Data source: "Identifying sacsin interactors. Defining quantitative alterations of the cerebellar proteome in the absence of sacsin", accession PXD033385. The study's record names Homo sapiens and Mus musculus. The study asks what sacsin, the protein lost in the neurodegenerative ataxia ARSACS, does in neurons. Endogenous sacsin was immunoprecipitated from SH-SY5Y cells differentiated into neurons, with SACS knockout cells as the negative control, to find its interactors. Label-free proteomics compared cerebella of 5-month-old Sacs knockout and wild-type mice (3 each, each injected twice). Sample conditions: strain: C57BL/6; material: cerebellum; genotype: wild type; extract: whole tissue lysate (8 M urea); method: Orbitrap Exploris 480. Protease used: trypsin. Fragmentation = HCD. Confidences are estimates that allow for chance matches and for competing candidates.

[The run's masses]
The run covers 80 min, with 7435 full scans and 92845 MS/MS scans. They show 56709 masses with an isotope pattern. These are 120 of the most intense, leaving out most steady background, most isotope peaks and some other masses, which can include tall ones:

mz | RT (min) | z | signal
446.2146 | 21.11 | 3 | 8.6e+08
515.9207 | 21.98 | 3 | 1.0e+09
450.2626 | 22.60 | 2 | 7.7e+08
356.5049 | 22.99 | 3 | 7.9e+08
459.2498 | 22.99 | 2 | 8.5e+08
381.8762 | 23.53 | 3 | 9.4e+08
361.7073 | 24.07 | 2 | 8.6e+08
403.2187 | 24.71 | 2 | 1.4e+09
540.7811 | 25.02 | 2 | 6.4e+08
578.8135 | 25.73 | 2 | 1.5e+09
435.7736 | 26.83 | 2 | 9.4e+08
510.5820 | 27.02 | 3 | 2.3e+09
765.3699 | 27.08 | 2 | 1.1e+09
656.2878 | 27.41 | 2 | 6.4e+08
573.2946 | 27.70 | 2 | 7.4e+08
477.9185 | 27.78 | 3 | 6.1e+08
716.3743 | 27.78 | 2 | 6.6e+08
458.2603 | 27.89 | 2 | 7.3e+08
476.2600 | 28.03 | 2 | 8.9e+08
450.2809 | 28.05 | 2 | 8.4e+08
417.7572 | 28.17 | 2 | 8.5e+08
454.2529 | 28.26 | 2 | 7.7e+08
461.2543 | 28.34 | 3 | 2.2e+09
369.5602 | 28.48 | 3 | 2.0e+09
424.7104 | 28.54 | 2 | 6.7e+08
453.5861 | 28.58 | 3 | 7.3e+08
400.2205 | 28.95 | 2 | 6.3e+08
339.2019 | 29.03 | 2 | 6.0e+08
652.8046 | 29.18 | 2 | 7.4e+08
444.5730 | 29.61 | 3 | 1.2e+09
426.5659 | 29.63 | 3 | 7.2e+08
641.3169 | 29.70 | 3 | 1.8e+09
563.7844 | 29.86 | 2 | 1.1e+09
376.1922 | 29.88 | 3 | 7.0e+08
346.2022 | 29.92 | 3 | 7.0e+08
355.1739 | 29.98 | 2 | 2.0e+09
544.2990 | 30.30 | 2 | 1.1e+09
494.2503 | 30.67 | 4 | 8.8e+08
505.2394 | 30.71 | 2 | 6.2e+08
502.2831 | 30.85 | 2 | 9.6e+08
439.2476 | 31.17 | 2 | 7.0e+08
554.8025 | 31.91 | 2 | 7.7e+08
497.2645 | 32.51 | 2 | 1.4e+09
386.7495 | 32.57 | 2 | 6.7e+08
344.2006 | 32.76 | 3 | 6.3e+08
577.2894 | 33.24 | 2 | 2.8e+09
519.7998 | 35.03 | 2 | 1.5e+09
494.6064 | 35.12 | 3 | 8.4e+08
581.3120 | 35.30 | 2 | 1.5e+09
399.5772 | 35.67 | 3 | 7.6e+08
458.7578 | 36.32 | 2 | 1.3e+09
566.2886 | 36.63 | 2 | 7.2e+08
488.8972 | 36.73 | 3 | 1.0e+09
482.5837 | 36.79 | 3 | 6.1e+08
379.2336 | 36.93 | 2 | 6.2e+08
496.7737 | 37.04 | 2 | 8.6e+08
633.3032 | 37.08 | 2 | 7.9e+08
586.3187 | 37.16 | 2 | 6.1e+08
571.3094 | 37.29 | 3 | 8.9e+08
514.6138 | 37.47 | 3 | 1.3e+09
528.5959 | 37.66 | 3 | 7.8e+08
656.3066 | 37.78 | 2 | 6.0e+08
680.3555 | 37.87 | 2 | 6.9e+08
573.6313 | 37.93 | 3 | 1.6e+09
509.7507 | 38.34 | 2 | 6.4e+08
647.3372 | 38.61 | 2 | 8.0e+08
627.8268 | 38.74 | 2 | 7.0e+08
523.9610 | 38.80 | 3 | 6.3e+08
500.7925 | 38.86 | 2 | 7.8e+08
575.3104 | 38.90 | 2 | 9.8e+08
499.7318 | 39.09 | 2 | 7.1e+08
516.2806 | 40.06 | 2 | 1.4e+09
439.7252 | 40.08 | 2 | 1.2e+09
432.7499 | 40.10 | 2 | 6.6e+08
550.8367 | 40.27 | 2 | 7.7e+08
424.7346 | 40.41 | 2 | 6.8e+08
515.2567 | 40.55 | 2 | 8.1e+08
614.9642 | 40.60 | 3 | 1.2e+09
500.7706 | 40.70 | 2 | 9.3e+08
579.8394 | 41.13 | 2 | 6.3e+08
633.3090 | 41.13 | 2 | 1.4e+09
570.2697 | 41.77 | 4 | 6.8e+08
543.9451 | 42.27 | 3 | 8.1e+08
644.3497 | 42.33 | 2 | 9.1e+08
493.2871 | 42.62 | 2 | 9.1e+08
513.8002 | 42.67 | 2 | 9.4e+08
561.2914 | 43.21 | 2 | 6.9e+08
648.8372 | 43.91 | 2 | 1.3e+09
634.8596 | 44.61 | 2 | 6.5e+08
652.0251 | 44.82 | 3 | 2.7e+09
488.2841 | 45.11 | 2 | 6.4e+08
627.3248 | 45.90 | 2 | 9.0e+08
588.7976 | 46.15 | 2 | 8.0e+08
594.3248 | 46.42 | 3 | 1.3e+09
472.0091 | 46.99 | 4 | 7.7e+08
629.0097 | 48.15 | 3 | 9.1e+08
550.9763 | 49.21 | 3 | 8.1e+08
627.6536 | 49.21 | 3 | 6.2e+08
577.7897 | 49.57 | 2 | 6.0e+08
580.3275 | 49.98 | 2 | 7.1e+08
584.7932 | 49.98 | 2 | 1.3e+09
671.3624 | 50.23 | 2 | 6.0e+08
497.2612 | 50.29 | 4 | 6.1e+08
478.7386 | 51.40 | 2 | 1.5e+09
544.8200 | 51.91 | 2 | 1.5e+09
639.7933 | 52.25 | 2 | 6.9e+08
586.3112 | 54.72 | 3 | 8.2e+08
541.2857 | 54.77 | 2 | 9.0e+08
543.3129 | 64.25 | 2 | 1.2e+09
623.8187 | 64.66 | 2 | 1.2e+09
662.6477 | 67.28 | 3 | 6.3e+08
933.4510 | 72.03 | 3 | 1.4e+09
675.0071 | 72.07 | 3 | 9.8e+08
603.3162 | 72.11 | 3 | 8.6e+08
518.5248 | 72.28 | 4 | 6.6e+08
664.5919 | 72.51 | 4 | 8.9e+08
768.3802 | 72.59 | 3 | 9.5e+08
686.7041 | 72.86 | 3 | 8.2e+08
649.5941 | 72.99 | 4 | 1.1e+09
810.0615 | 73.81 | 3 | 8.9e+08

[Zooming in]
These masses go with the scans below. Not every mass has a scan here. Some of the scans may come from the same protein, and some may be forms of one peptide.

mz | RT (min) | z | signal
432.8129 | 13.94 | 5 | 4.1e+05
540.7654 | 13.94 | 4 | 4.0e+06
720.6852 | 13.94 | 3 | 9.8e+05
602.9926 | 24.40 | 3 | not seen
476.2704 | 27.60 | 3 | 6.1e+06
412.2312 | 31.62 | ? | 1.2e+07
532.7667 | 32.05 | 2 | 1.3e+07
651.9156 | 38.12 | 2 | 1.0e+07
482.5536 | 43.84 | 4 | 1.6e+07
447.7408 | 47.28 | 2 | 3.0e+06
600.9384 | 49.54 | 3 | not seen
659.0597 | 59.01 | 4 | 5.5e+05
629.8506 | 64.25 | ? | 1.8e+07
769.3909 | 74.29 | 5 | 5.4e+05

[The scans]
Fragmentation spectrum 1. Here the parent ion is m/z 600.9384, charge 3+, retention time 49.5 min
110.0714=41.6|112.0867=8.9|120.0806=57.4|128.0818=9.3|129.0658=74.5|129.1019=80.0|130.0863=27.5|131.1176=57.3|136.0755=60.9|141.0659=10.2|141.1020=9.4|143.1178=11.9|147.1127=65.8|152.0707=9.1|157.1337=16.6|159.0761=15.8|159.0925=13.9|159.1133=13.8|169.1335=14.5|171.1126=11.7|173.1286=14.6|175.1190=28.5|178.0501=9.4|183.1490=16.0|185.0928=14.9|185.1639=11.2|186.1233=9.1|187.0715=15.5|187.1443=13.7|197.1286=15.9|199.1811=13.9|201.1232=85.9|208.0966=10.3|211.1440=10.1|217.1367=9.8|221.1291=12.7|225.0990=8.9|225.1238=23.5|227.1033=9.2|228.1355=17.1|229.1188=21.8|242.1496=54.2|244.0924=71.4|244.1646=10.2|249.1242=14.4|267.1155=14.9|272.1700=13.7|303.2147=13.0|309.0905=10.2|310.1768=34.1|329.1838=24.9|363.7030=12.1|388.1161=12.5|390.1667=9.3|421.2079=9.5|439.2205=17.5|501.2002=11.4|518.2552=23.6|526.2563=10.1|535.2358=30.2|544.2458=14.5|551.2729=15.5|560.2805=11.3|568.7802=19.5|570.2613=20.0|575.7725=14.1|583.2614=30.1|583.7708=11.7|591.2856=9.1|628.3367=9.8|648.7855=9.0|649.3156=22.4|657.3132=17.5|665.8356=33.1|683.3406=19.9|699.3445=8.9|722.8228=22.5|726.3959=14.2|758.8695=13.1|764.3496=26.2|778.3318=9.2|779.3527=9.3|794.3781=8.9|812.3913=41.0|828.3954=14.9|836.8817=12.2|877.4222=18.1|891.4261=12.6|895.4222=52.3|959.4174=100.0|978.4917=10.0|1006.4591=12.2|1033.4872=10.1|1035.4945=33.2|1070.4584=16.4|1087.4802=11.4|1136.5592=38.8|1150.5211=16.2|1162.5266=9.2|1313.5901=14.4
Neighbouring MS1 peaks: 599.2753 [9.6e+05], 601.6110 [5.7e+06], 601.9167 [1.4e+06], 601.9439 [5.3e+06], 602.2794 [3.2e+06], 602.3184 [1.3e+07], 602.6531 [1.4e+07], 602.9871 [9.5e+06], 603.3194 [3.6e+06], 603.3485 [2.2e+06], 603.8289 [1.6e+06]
Top candidate: GADIMYTGT(fo)VDC(cam)WRK (weak); or GADIMYT(fo)GTVDC(cam)WRK (weak)
Source protein: ADP/ATP translocase 1 (SLC25A4, P12235, Homo sapiens) (or a close relative), if the peptide is right
Fragment assignments for the first candidate: y1-H2O at 129.1019 | b2 at 129.0658 | b3 at 244.0924 | y1 at 147.1127 | imm(Y) at 136.0755 | y1-NH3 at 130.0863 | y5 at 764.3496 | y11 2+ at 722.8228 | y4 at 649.3156 | y10 2+ at 657.3132 | y9 at 1150.5211 | y10 at 1313.5901 | y9 2+ at 575.7725 | imm(W) at 159.0925 | y2 at 303.2147 | y13 2+ at 836.8817 | y12 2+ at 779.3527 | y10-NH3 2+ at 648.7855 | imm(R-NH3) at 112.0867

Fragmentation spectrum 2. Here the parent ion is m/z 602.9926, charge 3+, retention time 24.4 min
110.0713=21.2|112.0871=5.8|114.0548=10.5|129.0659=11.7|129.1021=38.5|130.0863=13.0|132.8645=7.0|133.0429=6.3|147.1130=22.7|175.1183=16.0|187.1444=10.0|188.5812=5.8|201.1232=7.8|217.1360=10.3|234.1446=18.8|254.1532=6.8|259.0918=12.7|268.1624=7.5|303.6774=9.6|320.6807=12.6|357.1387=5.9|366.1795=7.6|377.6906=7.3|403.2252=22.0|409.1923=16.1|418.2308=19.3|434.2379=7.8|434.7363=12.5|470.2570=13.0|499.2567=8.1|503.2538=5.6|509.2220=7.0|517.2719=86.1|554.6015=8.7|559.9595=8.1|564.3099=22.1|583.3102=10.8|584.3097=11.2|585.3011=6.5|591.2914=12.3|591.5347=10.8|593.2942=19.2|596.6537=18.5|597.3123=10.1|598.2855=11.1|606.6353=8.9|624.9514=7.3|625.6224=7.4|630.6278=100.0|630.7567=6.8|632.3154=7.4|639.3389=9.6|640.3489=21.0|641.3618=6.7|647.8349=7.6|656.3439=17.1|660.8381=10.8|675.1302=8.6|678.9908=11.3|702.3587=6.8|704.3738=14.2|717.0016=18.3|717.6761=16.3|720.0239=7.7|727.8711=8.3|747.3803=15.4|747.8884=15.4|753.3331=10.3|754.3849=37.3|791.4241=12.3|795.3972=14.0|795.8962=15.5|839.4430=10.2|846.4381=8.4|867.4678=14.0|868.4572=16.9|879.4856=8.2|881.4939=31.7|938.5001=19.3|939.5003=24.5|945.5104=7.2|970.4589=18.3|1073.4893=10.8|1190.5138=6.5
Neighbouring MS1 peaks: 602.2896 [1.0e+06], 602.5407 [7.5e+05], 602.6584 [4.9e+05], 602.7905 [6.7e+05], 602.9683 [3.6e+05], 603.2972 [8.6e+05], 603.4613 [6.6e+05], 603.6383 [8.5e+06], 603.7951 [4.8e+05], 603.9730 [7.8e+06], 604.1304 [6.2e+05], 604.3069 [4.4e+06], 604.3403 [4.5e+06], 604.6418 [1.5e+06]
Top candidate: DIRTPNGLAIDHRAEK picked at isotope +1 (strong)
Source protein: Prolow-density lipoprotein receptor-related protein 1 (Lrp1, Q91ZX7)
Fragment assignments: y1-H2O at 129.1021 | b7 at 754.3849 | y8 at 939.5003 | y1 at 147.1130 | imm(H) at 110.0713 | y5 at 640.3489 | b9 at 938.5001 | parent-H2O 3+ at 596.6537 | y7 at 868.4572 | internal DHR at 409.1923 | b8 at 867.4678 | y8 2+ at 470.2570 | y1-NH3 at 130.0863 | y5 2+ at 320.6807 | y7 2+ at 434.7363 | b5 isotope at 584.3097 | b5 at 583.3102 | b8 2+ at 434.2379 | a2 at 201.1232 | internal IDH at 366.1795 | b7 2+ at 377.6906 | imm(R-NH3) at 112.0871

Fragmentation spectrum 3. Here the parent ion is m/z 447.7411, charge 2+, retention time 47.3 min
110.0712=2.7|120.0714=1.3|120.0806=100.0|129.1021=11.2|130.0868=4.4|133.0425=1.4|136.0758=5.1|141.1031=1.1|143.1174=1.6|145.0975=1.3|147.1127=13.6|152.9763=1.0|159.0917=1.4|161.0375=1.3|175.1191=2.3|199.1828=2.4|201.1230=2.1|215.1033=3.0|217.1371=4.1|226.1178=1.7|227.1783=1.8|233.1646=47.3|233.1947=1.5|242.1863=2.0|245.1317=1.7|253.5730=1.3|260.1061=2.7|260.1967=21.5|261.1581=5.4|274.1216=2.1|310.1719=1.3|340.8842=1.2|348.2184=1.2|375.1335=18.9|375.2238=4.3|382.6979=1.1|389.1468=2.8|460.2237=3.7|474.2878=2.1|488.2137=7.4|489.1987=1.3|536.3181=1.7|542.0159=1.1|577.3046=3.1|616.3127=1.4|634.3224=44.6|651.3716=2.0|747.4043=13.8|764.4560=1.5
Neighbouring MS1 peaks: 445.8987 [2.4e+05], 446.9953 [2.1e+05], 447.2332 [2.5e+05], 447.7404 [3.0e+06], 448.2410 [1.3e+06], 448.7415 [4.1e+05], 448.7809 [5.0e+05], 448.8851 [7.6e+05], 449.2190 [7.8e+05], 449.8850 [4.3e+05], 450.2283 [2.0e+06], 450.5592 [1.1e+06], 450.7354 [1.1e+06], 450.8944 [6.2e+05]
Top candidate: FLGCVDIK (very strong)
Source protein: 26S proteasome non-ATPase regulatory subunit 13 (Psmd13, Q9WVJ2)
Fragment assignments: imm(F) at 120.0806 | a2 at 233.1646 | y6 at 634.3224 | y2 at 260.1967 | internal GCVD at 375.1335 | y7 at 747.4043 | y1 at 147.1127 | y1-H2O at 129.1021 | b2 at 261.1581 | y1-NH3 at 130.0868 | y3 at 375.2238 | y5 at 577.3046 | internal VD at 215.1033 | internal GCV at 260.1061 | internal LGC at 274.1216 | y4 at 474.2878 | y2-H2O at 242.1863 | y6-H2O at 616.3127 | internal GC-CO at 133.0425 | internal GC at 161.0375

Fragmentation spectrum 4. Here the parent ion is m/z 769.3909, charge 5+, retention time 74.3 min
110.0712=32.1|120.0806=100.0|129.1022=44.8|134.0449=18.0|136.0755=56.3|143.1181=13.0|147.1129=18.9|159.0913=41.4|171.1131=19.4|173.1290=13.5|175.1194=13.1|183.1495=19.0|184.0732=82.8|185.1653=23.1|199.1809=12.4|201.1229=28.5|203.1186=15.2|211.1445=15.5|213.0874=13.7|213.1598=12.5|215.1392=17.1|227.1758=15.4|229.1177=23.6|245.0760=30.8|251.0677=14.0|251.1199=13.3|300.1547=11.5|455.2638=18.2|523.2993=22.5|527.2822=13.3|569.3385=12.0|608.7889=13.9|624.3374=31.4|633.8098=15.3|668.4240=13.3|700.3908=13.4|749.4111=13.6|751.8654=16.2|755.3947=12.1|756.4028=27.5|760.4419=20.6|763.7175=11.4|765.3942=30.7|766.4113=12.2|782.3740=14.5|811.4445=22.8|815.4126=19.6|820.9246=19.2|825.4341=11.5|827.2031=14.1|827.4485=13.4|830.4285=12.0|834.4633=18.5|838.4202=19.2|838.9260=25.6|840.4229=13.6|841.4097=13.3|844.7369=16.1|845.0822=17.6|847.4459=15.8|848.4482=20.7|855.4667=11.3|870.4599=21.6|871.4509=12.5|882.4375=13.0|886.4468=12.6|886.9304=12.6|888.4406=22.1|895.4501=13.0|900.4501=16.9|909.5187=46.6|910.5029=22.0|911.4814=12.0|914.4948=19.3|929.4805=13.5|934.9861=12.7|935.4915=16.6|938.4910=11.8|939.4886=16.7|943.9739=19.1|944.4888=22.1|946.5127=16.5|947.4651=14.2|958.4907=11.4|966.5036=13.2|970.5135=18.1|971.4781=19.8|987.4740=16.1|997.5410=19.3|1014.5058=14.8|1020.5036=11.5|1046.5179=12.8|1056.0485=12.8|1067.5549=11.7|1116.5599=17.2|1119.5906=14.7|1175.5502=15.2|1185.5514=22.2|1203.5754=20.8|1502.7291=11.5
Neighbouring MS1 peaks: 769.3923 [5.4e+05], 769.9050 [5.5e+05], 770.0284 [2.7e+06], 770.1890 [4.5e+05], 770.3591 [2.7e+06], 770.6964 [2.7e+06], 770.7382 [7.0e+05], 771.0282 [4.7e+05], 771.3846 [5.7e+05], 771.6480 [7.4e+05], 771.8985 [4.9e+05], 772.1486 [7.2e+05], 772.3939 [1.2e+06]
Top candidate: LQGTHYSVQSDIWSMGLSLVEMAVGRYPIPPPDAK (strong)
Source protein: Dual specificity mitogen-activated protein kinase kinase 1 (Map2k1, P31938)
Fragment assignments: imm(Y) at 136.0755 | y1-H2O at 129.1022 | imm(W) at 159.0913 | imm(H) at 110.0712 | y6 at 624.3374 | y2-NH3 at 201.1229 | y14 2+ at 756.4028 | y16 2+ at 870.4599 | y9 at 997.5410 | y15 2+ at 820.9246 | y1 at 147.1129 | y8 at 834.4633 | y18 2+ at 970.5135 | b18-NH3 2+ at 987.4740 | b9 at 1014.5058 | b11 2+ at 608.7889 | y5 at 527.2822 | b8 at 886.4468

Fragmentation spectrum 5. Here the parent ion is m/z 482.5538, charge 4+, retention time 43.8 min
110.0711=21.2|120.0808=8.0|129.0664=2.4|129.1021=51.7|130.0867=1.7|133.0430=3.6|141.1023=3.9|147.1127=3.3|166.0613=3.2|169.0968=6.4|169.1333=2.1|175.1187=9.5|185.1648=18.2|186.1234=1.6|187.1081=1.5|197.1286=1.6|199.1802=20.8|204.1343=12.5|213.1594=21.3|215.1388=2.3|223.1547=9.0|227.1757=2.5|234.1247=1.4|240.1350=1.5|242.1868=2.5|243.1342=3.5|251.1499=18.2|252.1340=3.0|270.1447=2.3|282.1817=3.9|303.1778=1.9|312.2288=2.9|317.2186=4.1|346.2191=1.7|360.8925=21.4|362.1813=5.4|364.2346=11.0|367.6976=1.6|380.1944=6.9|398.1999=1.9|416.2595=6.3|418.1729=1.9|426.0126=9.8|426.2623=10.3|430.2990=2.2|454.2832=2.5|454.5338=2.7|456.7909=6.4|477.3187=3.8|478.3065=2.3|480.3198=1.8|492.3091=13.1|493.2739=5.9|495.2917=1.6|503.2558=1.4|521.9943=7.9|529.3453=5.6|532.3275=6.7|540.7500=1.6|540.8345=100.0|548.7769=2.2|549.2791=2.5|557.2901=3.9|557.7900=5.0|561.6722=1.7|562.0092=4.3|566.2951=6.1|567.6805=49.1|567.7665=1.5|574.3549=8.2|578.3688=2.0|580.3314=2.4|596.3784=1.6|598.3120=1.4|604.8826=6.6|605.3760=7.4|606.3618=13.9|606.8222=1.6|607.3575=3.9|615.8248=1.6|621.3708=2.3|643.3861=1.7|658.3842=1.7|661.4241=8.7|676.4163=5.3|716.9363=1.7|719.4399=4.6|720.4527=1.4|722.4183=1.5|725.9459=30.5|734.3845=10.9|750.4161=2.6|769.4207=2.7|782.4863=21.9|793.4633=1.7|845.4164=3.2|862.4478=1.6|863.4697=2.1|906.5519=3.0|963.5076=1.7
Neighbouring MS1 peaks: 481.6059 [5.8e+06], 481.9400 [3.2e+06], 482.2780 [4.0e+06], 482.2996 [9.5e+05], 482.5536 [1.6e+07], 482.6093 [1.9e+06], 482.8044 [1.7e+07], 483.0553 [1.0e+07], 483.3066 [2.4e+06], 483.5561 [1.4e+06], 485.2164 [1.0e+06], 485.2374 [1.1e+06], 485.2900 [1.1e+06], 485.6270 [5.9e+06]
Top candidate: LIHLEIKPAIRNQIIR (very strong)
Source protein: Dual specificity mitogen-activated protein kinase kinase 1 (Map2k1, P31938) (or a close relative)
Fragment assignments: y9 2+ at 540.8345 | y14 3+ at 567.6805 | y12 2+ at 725.9459 | y13 2+ at 782.4863 | y9 3+ at 360.8925 | imm(H) at 110.0711 | a2 at 199.1802 | internal IH at 251.1499 | b5 at 606.3618 | y8 2+ at 492.3091 | b3 at 364.2346 | y14 4+ isotope at 426.2623 | y14 4+ at 426.0126 | y1 at 175.1187 | internal IH-CO at 223.1547 | y11 2+ at 661.4241 | y13 3+ at 521.9943 | y15 3+ at 605.3760 | internal HLE at 380.1944 | y9-NH3 2+ at 532.3275 | y10 2+ at 604.8826 | internal PA at 169.0968 | y7 2+ at 456.7909 | internal IHLE at 493.2739 | y4 at 529.3453 | internal HLE-H2O at 362.1813 | b6 at 719.4399 | internal PAI at 282.1817 | internal PA-CO at 141.1023 | b4 at 477.3187 | internal LE at 243.1342 | y15 4+ isotope at 454.5338 | y15 4+ at 454.2832 | internal IK at 242.1868 | b2 at 227.1757 | internal LE-CO at 215.1388 | a5 at 578.3688 | y12-H2O 2+ at 716.9363 | y5 at 643.3861

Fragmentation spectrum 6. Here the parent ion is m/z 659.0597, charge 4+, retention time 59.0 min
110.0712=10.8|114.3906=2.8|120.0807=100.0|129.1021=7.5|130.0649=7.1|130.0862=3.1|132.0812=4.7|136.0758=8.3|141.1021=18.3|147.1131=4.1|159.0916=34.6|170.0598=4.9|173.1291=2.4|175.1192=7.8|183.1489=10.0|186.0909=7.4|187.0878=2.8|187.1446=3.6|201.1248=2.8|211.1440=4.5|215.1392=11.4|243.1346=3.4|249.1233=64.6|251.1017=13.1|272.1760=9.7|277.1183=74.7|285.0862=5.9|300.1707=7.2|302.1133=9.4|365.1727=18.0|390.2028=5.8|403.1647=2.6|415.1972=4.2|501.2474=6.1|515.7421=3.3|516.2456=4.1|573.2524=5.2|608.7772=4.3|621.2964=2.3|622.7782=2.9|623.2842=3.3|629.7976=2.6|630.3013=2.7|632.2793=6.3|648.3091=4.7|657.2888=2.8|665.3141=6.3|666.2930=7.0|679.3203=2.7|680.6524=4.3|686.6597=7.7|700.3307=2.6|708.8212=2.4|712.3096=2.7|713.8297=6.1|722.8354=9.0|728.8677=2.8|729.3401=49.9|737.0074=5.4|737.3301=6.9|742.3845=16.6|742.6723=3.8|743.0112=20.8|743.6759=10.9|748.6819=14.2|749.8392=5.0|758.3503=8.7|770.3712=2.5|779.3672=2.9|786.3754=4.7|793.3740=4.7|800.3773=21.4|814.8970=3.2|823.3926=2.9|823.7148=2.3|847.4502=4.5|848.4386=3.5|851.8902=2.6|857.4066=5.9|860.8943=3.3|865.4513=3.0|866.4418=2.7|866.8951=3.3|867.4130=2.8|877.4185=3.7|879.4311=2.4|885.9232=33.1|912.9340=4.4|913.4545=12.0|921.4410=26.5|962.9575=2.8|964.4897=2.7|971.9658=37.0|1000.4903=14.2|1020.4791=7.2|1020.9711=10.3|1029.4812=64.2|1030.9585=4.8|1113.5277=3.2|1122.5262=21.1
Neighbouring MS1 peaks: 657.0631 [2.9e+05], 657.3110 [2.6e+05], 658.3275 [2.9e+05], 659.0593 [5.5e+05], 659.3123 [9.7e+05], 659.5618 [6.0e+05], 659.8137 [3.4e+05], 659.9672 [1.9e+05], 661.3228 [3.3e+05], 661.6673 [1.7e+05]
Top candidate: FEIWDTAGQERYHSLAPMYYR (very strong)
Source protein: Ras-related protein Rab-5A (Rab5a, Q9CQD1) (or a close relative)
Fragment assignments: imm(F) at 120.0807 | b2 at 277.1183 | a2 at 249.1233 | y17 2+ at 1029.4812 | y5 at 729.3401 | y16 2+ at 971.9658 | imm(W) at 159.0916 | y14 2+ at 885.9232 | y15 2+ at 921.4410 | y6 at 800.3773 | y18 2+ at 1122.5262 | y5 2+ at 365.1727 | y18 3+ at 748.6819 | y8 at 1000.4903 | y7 at 913.4545 | internal EI-CO at 215.1392 | imm(H) at 110.0712 | y17-NH3 2+ at 1020.9711 | internal IW-CO at 272.1760 | internal WD at 302.1133 | imm(Y) at 136.0758 | y1 at 175.1192 | y17 3+ at 686.6597 | y17-H2O 2+ at 1020.4791 | internal IW at 300.1707 | y4 at 632.2793 | y3 at 501.2474 | y13 2+ at 857.4066 | b3 at 390.2028 | y19 3+ at 786.3754 | y16 3+ at 648.3091 | y12 2+ at 793.3740 | y15-NH3 2+ at 912.9340 | internal IWD at 415.1972 | internal IWDT at 516.2456 | y14-NH3 2+ at 877.4185 | internal EI at 243.1346 | b14 2+ at 860.8943 | y18-H2O 2+ at 1113.5277 | y11 2+ at 728.8677 | internal SL at 201.1248 | y16-H2O 2+ at 962.9575 | y5-NH3 at 712.3096 | internal WDT at 403.1647 | b14-H2O 2+ at 851.8902 | internal SL-CO at 173.1291

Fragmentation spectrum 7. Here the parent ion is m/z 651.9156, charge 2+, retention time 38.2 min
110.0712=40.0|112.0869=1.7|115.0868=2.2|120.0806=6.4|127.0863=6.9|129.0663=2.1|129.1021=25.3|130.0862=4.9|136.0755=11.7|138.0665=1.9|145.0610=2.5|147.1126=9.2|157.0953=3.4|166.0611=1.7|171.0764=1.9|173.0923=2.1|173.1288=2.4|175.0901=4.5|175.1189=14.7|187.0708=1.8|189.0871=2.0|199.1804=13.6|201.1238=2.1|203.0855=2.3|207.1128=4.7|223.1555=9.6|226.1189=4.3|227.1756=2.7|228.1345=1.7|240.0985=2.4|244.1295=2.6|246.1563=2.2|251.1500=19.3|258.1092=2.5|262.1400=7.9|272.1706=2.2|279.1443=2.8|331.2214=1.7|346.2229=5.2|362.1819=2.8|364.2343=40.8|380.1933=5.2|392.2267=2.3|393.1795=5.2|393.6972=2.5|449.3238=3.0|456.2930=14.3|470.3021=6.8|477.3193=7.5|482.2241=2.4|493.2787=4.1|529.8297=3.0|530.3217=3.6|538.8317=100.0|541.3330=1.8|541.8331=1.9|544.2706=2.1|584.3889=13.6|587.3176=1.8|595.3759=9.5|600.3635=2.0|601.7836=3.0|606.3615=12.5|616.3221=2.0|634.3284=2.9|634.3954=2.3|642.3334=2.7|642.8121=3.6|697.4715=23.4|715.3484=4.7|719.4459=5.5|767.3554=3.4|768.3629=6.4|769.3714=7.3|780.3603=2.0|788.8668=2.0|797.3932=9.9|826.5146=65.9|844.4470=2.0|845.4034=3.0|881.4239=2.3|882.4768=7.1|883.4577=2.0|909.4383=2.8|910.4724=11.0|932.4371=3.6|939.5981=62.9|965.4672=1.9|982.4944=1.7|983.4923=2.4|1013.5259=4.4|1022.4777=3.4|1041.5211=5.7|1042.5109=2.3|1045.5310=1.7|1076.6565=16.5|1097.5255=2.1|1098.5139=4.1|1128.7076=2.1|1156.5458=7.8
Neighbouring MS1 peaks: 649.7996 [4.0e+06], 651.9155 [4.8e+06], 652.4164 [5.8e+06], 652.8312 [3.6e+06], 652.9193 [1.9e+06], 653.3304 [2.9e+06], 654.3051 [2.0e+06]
Against scan 5, this peptide measures about 624.37 Da lighter. Shared peaks include that scan's b2, b3, b4, b5, b6 and y1. Moved by the same mass, divided by the ion's charge: scan 5's y13 2+ to 470.3021 (y8 2+ here).
Top candidate: LIHLEIKPAIR (very strong)
Source protein: Dual specificity mitogen-activated protein kinase kinase 1 (Map2k1, P31938) (or a close relative)
Fragment assignments: y9 2+ at 538.8317 | y7 at 826.5146 | y8 at 939.5981 | b3 at 364.2343 | imm(H) at 110.0712 | y6 at 697.4715 | internal IH at 251.1500 | y9 at 1076.6565 | y1 at 175.1189 | y4 at 456.2930 | a2 at 199.1804 | y5 at 584.3889 | b5 at 606.3615 | internal IH-CO at 223.1555 | y10 2+ at 595.3759 | b4 at 477.3193 | y8 2+ at 470.3021 | b6 at 719.4459 | b3-H2O at 346.2229 | internal HLE at 380.1933 | internal IHLE at 493.2787 | y9-NH3 2+ at 530.3217 | y9-H2O 2+ at 529.8297 | a4 at 449.3238 | internal HLE-H2O at 362.1819 | b2 at 227.1756 | b10 at 1128.7076 | imm(R-NH3) at 112.0869

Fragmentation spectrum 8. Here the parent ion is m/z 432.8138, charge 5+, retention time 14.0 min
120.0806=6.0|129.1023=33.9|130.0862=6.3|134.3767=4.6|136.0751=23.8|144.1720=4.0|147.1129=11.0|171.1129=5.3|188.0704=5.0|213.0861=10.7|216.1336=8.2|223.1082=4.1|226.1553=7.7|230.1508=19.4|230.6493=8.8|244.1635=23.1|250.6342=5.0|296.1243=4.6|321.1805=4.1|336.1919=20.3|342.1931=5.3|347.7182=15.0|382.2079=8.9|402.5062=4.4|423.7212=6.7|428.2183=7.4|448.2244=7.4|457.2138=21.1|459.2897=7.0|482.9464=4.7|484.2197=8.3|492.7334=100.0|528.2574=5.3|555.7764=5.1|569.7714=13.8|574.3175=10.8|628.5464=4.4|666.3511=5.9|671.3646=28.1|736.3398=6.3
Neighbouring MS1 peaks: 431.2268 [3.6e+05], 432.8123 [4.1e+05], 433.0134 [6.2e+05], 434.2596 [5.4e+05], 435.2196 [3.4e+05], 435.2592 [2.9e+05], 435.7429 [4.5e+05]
Top candidate: GRQDAGRQDPGSYTPDSKPK (very strong)
Source protein: Membrane protein MLC1 (Mlc1, Q8VHK5)
Fragment assignments: b9 2+ at 492.7334 | y1-H2O at 129.1023 | y6 at 671.3646 | imm(Y) at 136.0751 | y2 at 244.1635 | b4 at 457.2138 | y6 2+ at 336.1919 | y4 2+ at 230.1508 | b11 2+ at 569.7714 | y1 at 147.1129 | y5 at 574.3175 | internal DP at 213.0861 | b9-NH3 2+ at 484.2197 | internal SK at 216.1336 | y2-H2O at 226.1553 | y4 at 459.2897 | y1-NH3 at 130.0862 | b14-H2O 2+ at 736.3398 | b3 at 342.1931 | b5 at 528.2574

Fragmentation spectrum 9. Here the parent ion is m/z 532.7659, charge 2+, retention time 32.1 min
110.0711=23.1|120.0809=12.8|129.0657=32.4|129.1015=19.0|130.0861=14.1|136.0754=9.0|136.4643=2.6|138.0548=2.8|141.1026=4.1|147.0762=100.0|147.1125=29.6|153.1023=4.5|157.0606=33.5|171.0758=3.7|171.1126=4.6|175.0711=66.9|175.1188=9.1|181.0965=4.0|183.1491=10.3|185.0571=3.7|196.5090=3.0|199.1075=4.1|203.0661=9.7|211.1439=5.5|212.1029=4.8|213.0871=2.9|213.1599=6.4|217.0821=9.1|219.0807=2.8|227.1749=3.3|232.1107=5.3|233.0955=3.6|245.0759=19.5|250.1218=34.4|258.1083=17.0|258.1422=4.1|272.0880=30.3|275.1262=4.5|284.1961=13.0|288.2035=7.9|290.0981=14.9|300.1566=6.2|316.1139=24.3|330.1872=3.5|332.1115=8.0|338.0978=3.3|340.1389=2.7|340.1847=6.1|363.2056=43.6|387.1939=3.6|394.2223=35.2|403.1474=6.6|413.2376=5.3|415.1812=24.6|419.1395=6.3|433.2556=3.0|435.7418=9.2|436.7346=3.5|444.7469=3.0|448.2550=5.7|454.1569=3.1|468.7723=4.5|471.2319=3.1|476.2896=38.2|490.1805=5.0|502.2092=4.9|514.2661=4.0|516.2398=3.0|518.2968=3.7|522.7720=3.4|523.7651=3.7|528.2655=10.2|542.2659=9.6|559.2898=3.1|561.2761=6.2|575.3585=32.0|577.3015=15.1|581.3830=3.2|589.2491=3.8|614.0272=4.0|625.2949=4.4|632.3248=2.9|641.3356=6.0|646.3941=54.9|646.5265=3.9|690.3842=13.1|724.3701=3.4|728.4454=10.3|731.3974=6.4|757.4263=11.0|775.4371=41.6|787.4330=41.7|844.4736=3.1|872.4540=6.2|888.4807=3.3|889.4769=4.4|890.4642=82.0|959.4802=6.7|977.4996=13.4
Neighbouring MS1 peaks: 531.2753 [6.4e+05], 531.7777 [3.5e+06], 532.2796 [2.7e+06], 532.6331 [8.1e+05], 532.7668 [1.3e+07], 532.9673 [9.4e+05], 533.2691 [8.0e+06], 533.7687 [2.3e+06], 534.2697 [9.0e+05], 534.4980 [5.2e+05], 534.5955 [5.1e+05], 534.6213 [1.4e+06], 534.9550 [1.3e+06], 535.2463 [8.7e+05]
Top candidate: SSDEAVILCK (very strong)
Source protein: 26S proteasome non-ATPase regulatory subunit 13 (Psmd13, Q9WVJ2)
Fragment assignments: a2 at 147.0762 | y8 at 890.4642 | b2 at 175.0711 | y6 at 646.3941 | y3 at 363.2056 | y7 at 775.4371 | y4 at 476.2896 | y2 at 250.1218 | b2-H2O at 157.0606 | y5 at 575.3585 | b3-H2O at 272.0880 | y1 at 147.1125 | internal DEAV at 415.1812 | internal DEA at 316.1139 | internal DE at 245.0759 | y1-H2O at 129.1015 | b3 at 290.0981 | y1-NH3 at 130.0861 | y9 at 977.4996 | internal AVI at 284.1961 | y7-H2O at 757.4263 | internal SD at 203.0661 | internal DE-CO at 217.0821 | internal SDE at 332.1115 | y9-H2O at 959.4802 | internal SDEA at 403.1474 | internal VI at 213.1599 | b4 at 419.1395 | y8-H2O at 872.4540 | internal EAV at 300.1566 | y2-H2O at 232.1107 | internal EAVI at 413.2376 | b5 at 490.1805 | internal AV at 171.1126 | b6 at 589.2491 | internal SD-H2O at 185.0571 | parent-H2O 2+ at 523.7651 | y2-NH3 at 233.0955 | internal ILC at 330.1872 | y8-H2O 2+ at 436.7346 | internal IL at 227.1749

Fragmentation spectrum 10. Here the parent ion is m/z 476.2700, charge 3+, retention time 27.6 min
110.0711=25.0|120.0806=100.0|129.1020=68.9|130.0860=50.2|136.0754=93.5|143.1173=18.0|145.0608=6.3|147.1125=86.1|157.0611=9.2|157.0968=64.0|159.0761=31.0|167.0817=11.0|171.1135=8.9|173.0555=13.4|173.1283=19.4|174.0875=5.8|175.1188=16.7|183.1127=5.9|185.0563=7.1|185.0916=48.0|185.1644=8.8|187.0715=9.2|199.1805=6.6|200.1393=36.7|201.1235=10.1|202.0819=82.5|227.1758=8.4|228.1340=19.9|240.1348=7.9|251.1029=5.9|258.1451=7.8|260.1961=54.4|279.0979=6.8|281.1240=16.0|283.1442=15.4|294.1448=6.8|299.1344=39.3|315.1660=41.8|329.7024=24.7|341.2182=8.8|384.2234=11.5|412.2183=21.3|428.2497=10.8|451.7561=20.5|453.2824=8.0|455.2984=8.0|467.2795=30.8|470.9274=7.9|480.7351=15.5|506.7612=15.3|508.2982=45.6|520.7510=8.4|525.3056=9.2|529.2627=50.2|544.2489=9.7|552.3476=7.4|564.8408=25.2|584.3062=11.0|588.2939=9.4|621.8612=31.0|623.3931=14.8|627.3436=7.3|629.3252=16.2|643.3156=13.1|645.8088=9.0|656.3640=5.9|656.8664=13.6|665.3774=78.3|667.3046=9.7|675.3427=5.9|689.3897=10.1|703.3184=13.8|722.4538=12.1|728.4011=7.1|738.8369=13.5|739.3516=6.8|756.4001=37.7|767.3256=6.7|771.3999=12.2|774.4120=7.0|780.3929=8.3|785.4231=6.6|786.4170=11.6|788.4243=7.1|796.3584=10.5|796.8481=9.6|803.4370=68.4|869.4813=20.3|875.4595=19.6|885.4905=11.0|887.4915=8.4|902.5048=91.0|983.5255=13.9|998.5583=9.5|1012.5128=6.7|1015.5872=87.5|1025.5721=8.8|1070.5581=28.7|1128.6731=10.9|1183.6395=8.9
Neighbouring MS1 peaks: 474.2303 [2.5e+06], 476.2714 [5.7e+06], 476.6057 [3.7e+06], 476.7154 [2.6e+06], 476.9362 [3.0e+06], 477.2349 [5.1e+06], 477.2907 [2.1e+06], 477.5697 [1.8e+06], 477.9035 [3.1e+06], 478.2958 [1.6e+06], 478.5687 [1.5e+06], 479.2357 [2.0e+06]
Top candidate: PSNILVNSRGEIK (very strong)
Source protein: Dual specificity mitogen-activated protein kinase kinase 1 (Map2k1, P31938) (or a close relative)
Fragment assignments: y8 at 902.5048 | y9 at 1015.5872 | y1 at 147.1125 | internal SN at 202.0819 | y12 2+ at 665.3774 | y1-H2O at 129.1020 | y7 at 803.4370 | a2 at 157.0968 | y2 at 260.1961 | y1-NH3 at 130.0860 | b2 at 185.0916 | y9 2+ at 508.2982 | internal SNI at 315.1660 | b3 at 299.1344 | internal NI-CO at 200.1393 | internal GE-CO at 159.0761 | y11 2+ at 621.8612 | y10 2+ at 564.8408 | b4 at 412.2183 | y8 2+ at 451.7561 | internal NI at 228.1340 | b3-H2O at 281.1240 | y12-NH3 2+ at 656.8664 | y7-NH3 at 786.4170 | a4 at 384.2234 | b11 2+ at 584.3062 | b2-H2O at 167.0817 | y10 at 1128.6731 | y4-H2O at 428.2497 | y6 at 689.3897 | y9-NH3 at 998.5583 | b5 at 525.3056 | internal GE at 187.0715 | internal NIL at 341.2182 | internal IL at 227.1758 | internal IL-CO at 199.1805 | y7-H2O at 785.4231 | internal SN-CO at 174.0875

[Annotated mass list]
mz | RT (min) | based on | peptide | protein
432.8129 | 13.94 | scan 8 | GRQDAGRQDPGSYTPDSKPK | Mlc1
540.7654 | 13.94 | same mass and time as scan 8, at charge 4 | GRQDAGRQDPGSYTPDSKPK | Mlc1
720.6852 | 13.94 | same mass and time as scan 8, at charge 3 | GRQDAGRQDPGSYTPDSKPK | Mlc1
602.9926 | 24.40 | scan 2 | DIRTPNGLAIDHRAEK picked at isotope +1 | Lrp1
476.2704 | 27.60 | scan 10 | PSNILVNSRGEIK | Map2k1 (or a close relative)
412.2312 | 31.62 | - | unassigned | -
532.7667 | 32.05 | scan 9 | SSDEAVILCK | Psmd13
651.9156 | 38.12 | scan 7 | LIHLEIKPAIR | Map2k1 (or a close relative)
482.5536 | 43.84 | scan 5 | LIHLEIKPAIRNQIIR | Map2k1 (or a close relative)
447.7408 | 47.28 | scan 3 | FLGCVDIK | Psmd13
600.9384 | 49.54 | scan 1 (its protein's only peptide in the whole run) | GADIMYTGT(fo)VDC(cam)WRK (only a guess) | SLC25A4 (or a close relative), if the peptide is right (rests on one peptide)
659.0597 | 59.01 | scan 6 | FEIWDTAGQERYHSLAPMYYR | Rab5a (or a close relative)
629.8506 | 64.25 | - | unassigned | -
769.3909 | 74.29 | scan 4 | LQGTHYSVQSDIWSMGLSLVEMAVGRYPIPPPDAK | Map2k1

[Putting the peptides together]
- Scans 3 and 9: 2 peptides of 26S proteasome non-ATPase regulatory subunit 13 (Psmd13, Q9WVJ2). These scans cover residues 106-115 and 179-186 of its 376 residues.
- Scans 4, 5, 7 and 10: 4 peptides of Dual specificity mitogen-activated protein kinase kinase 1 (Map2k1, P31938). These scans cover residues 98-113, 193-205 and 235-269 of its 393 residues. 3 of the peptides could also come from a close relative.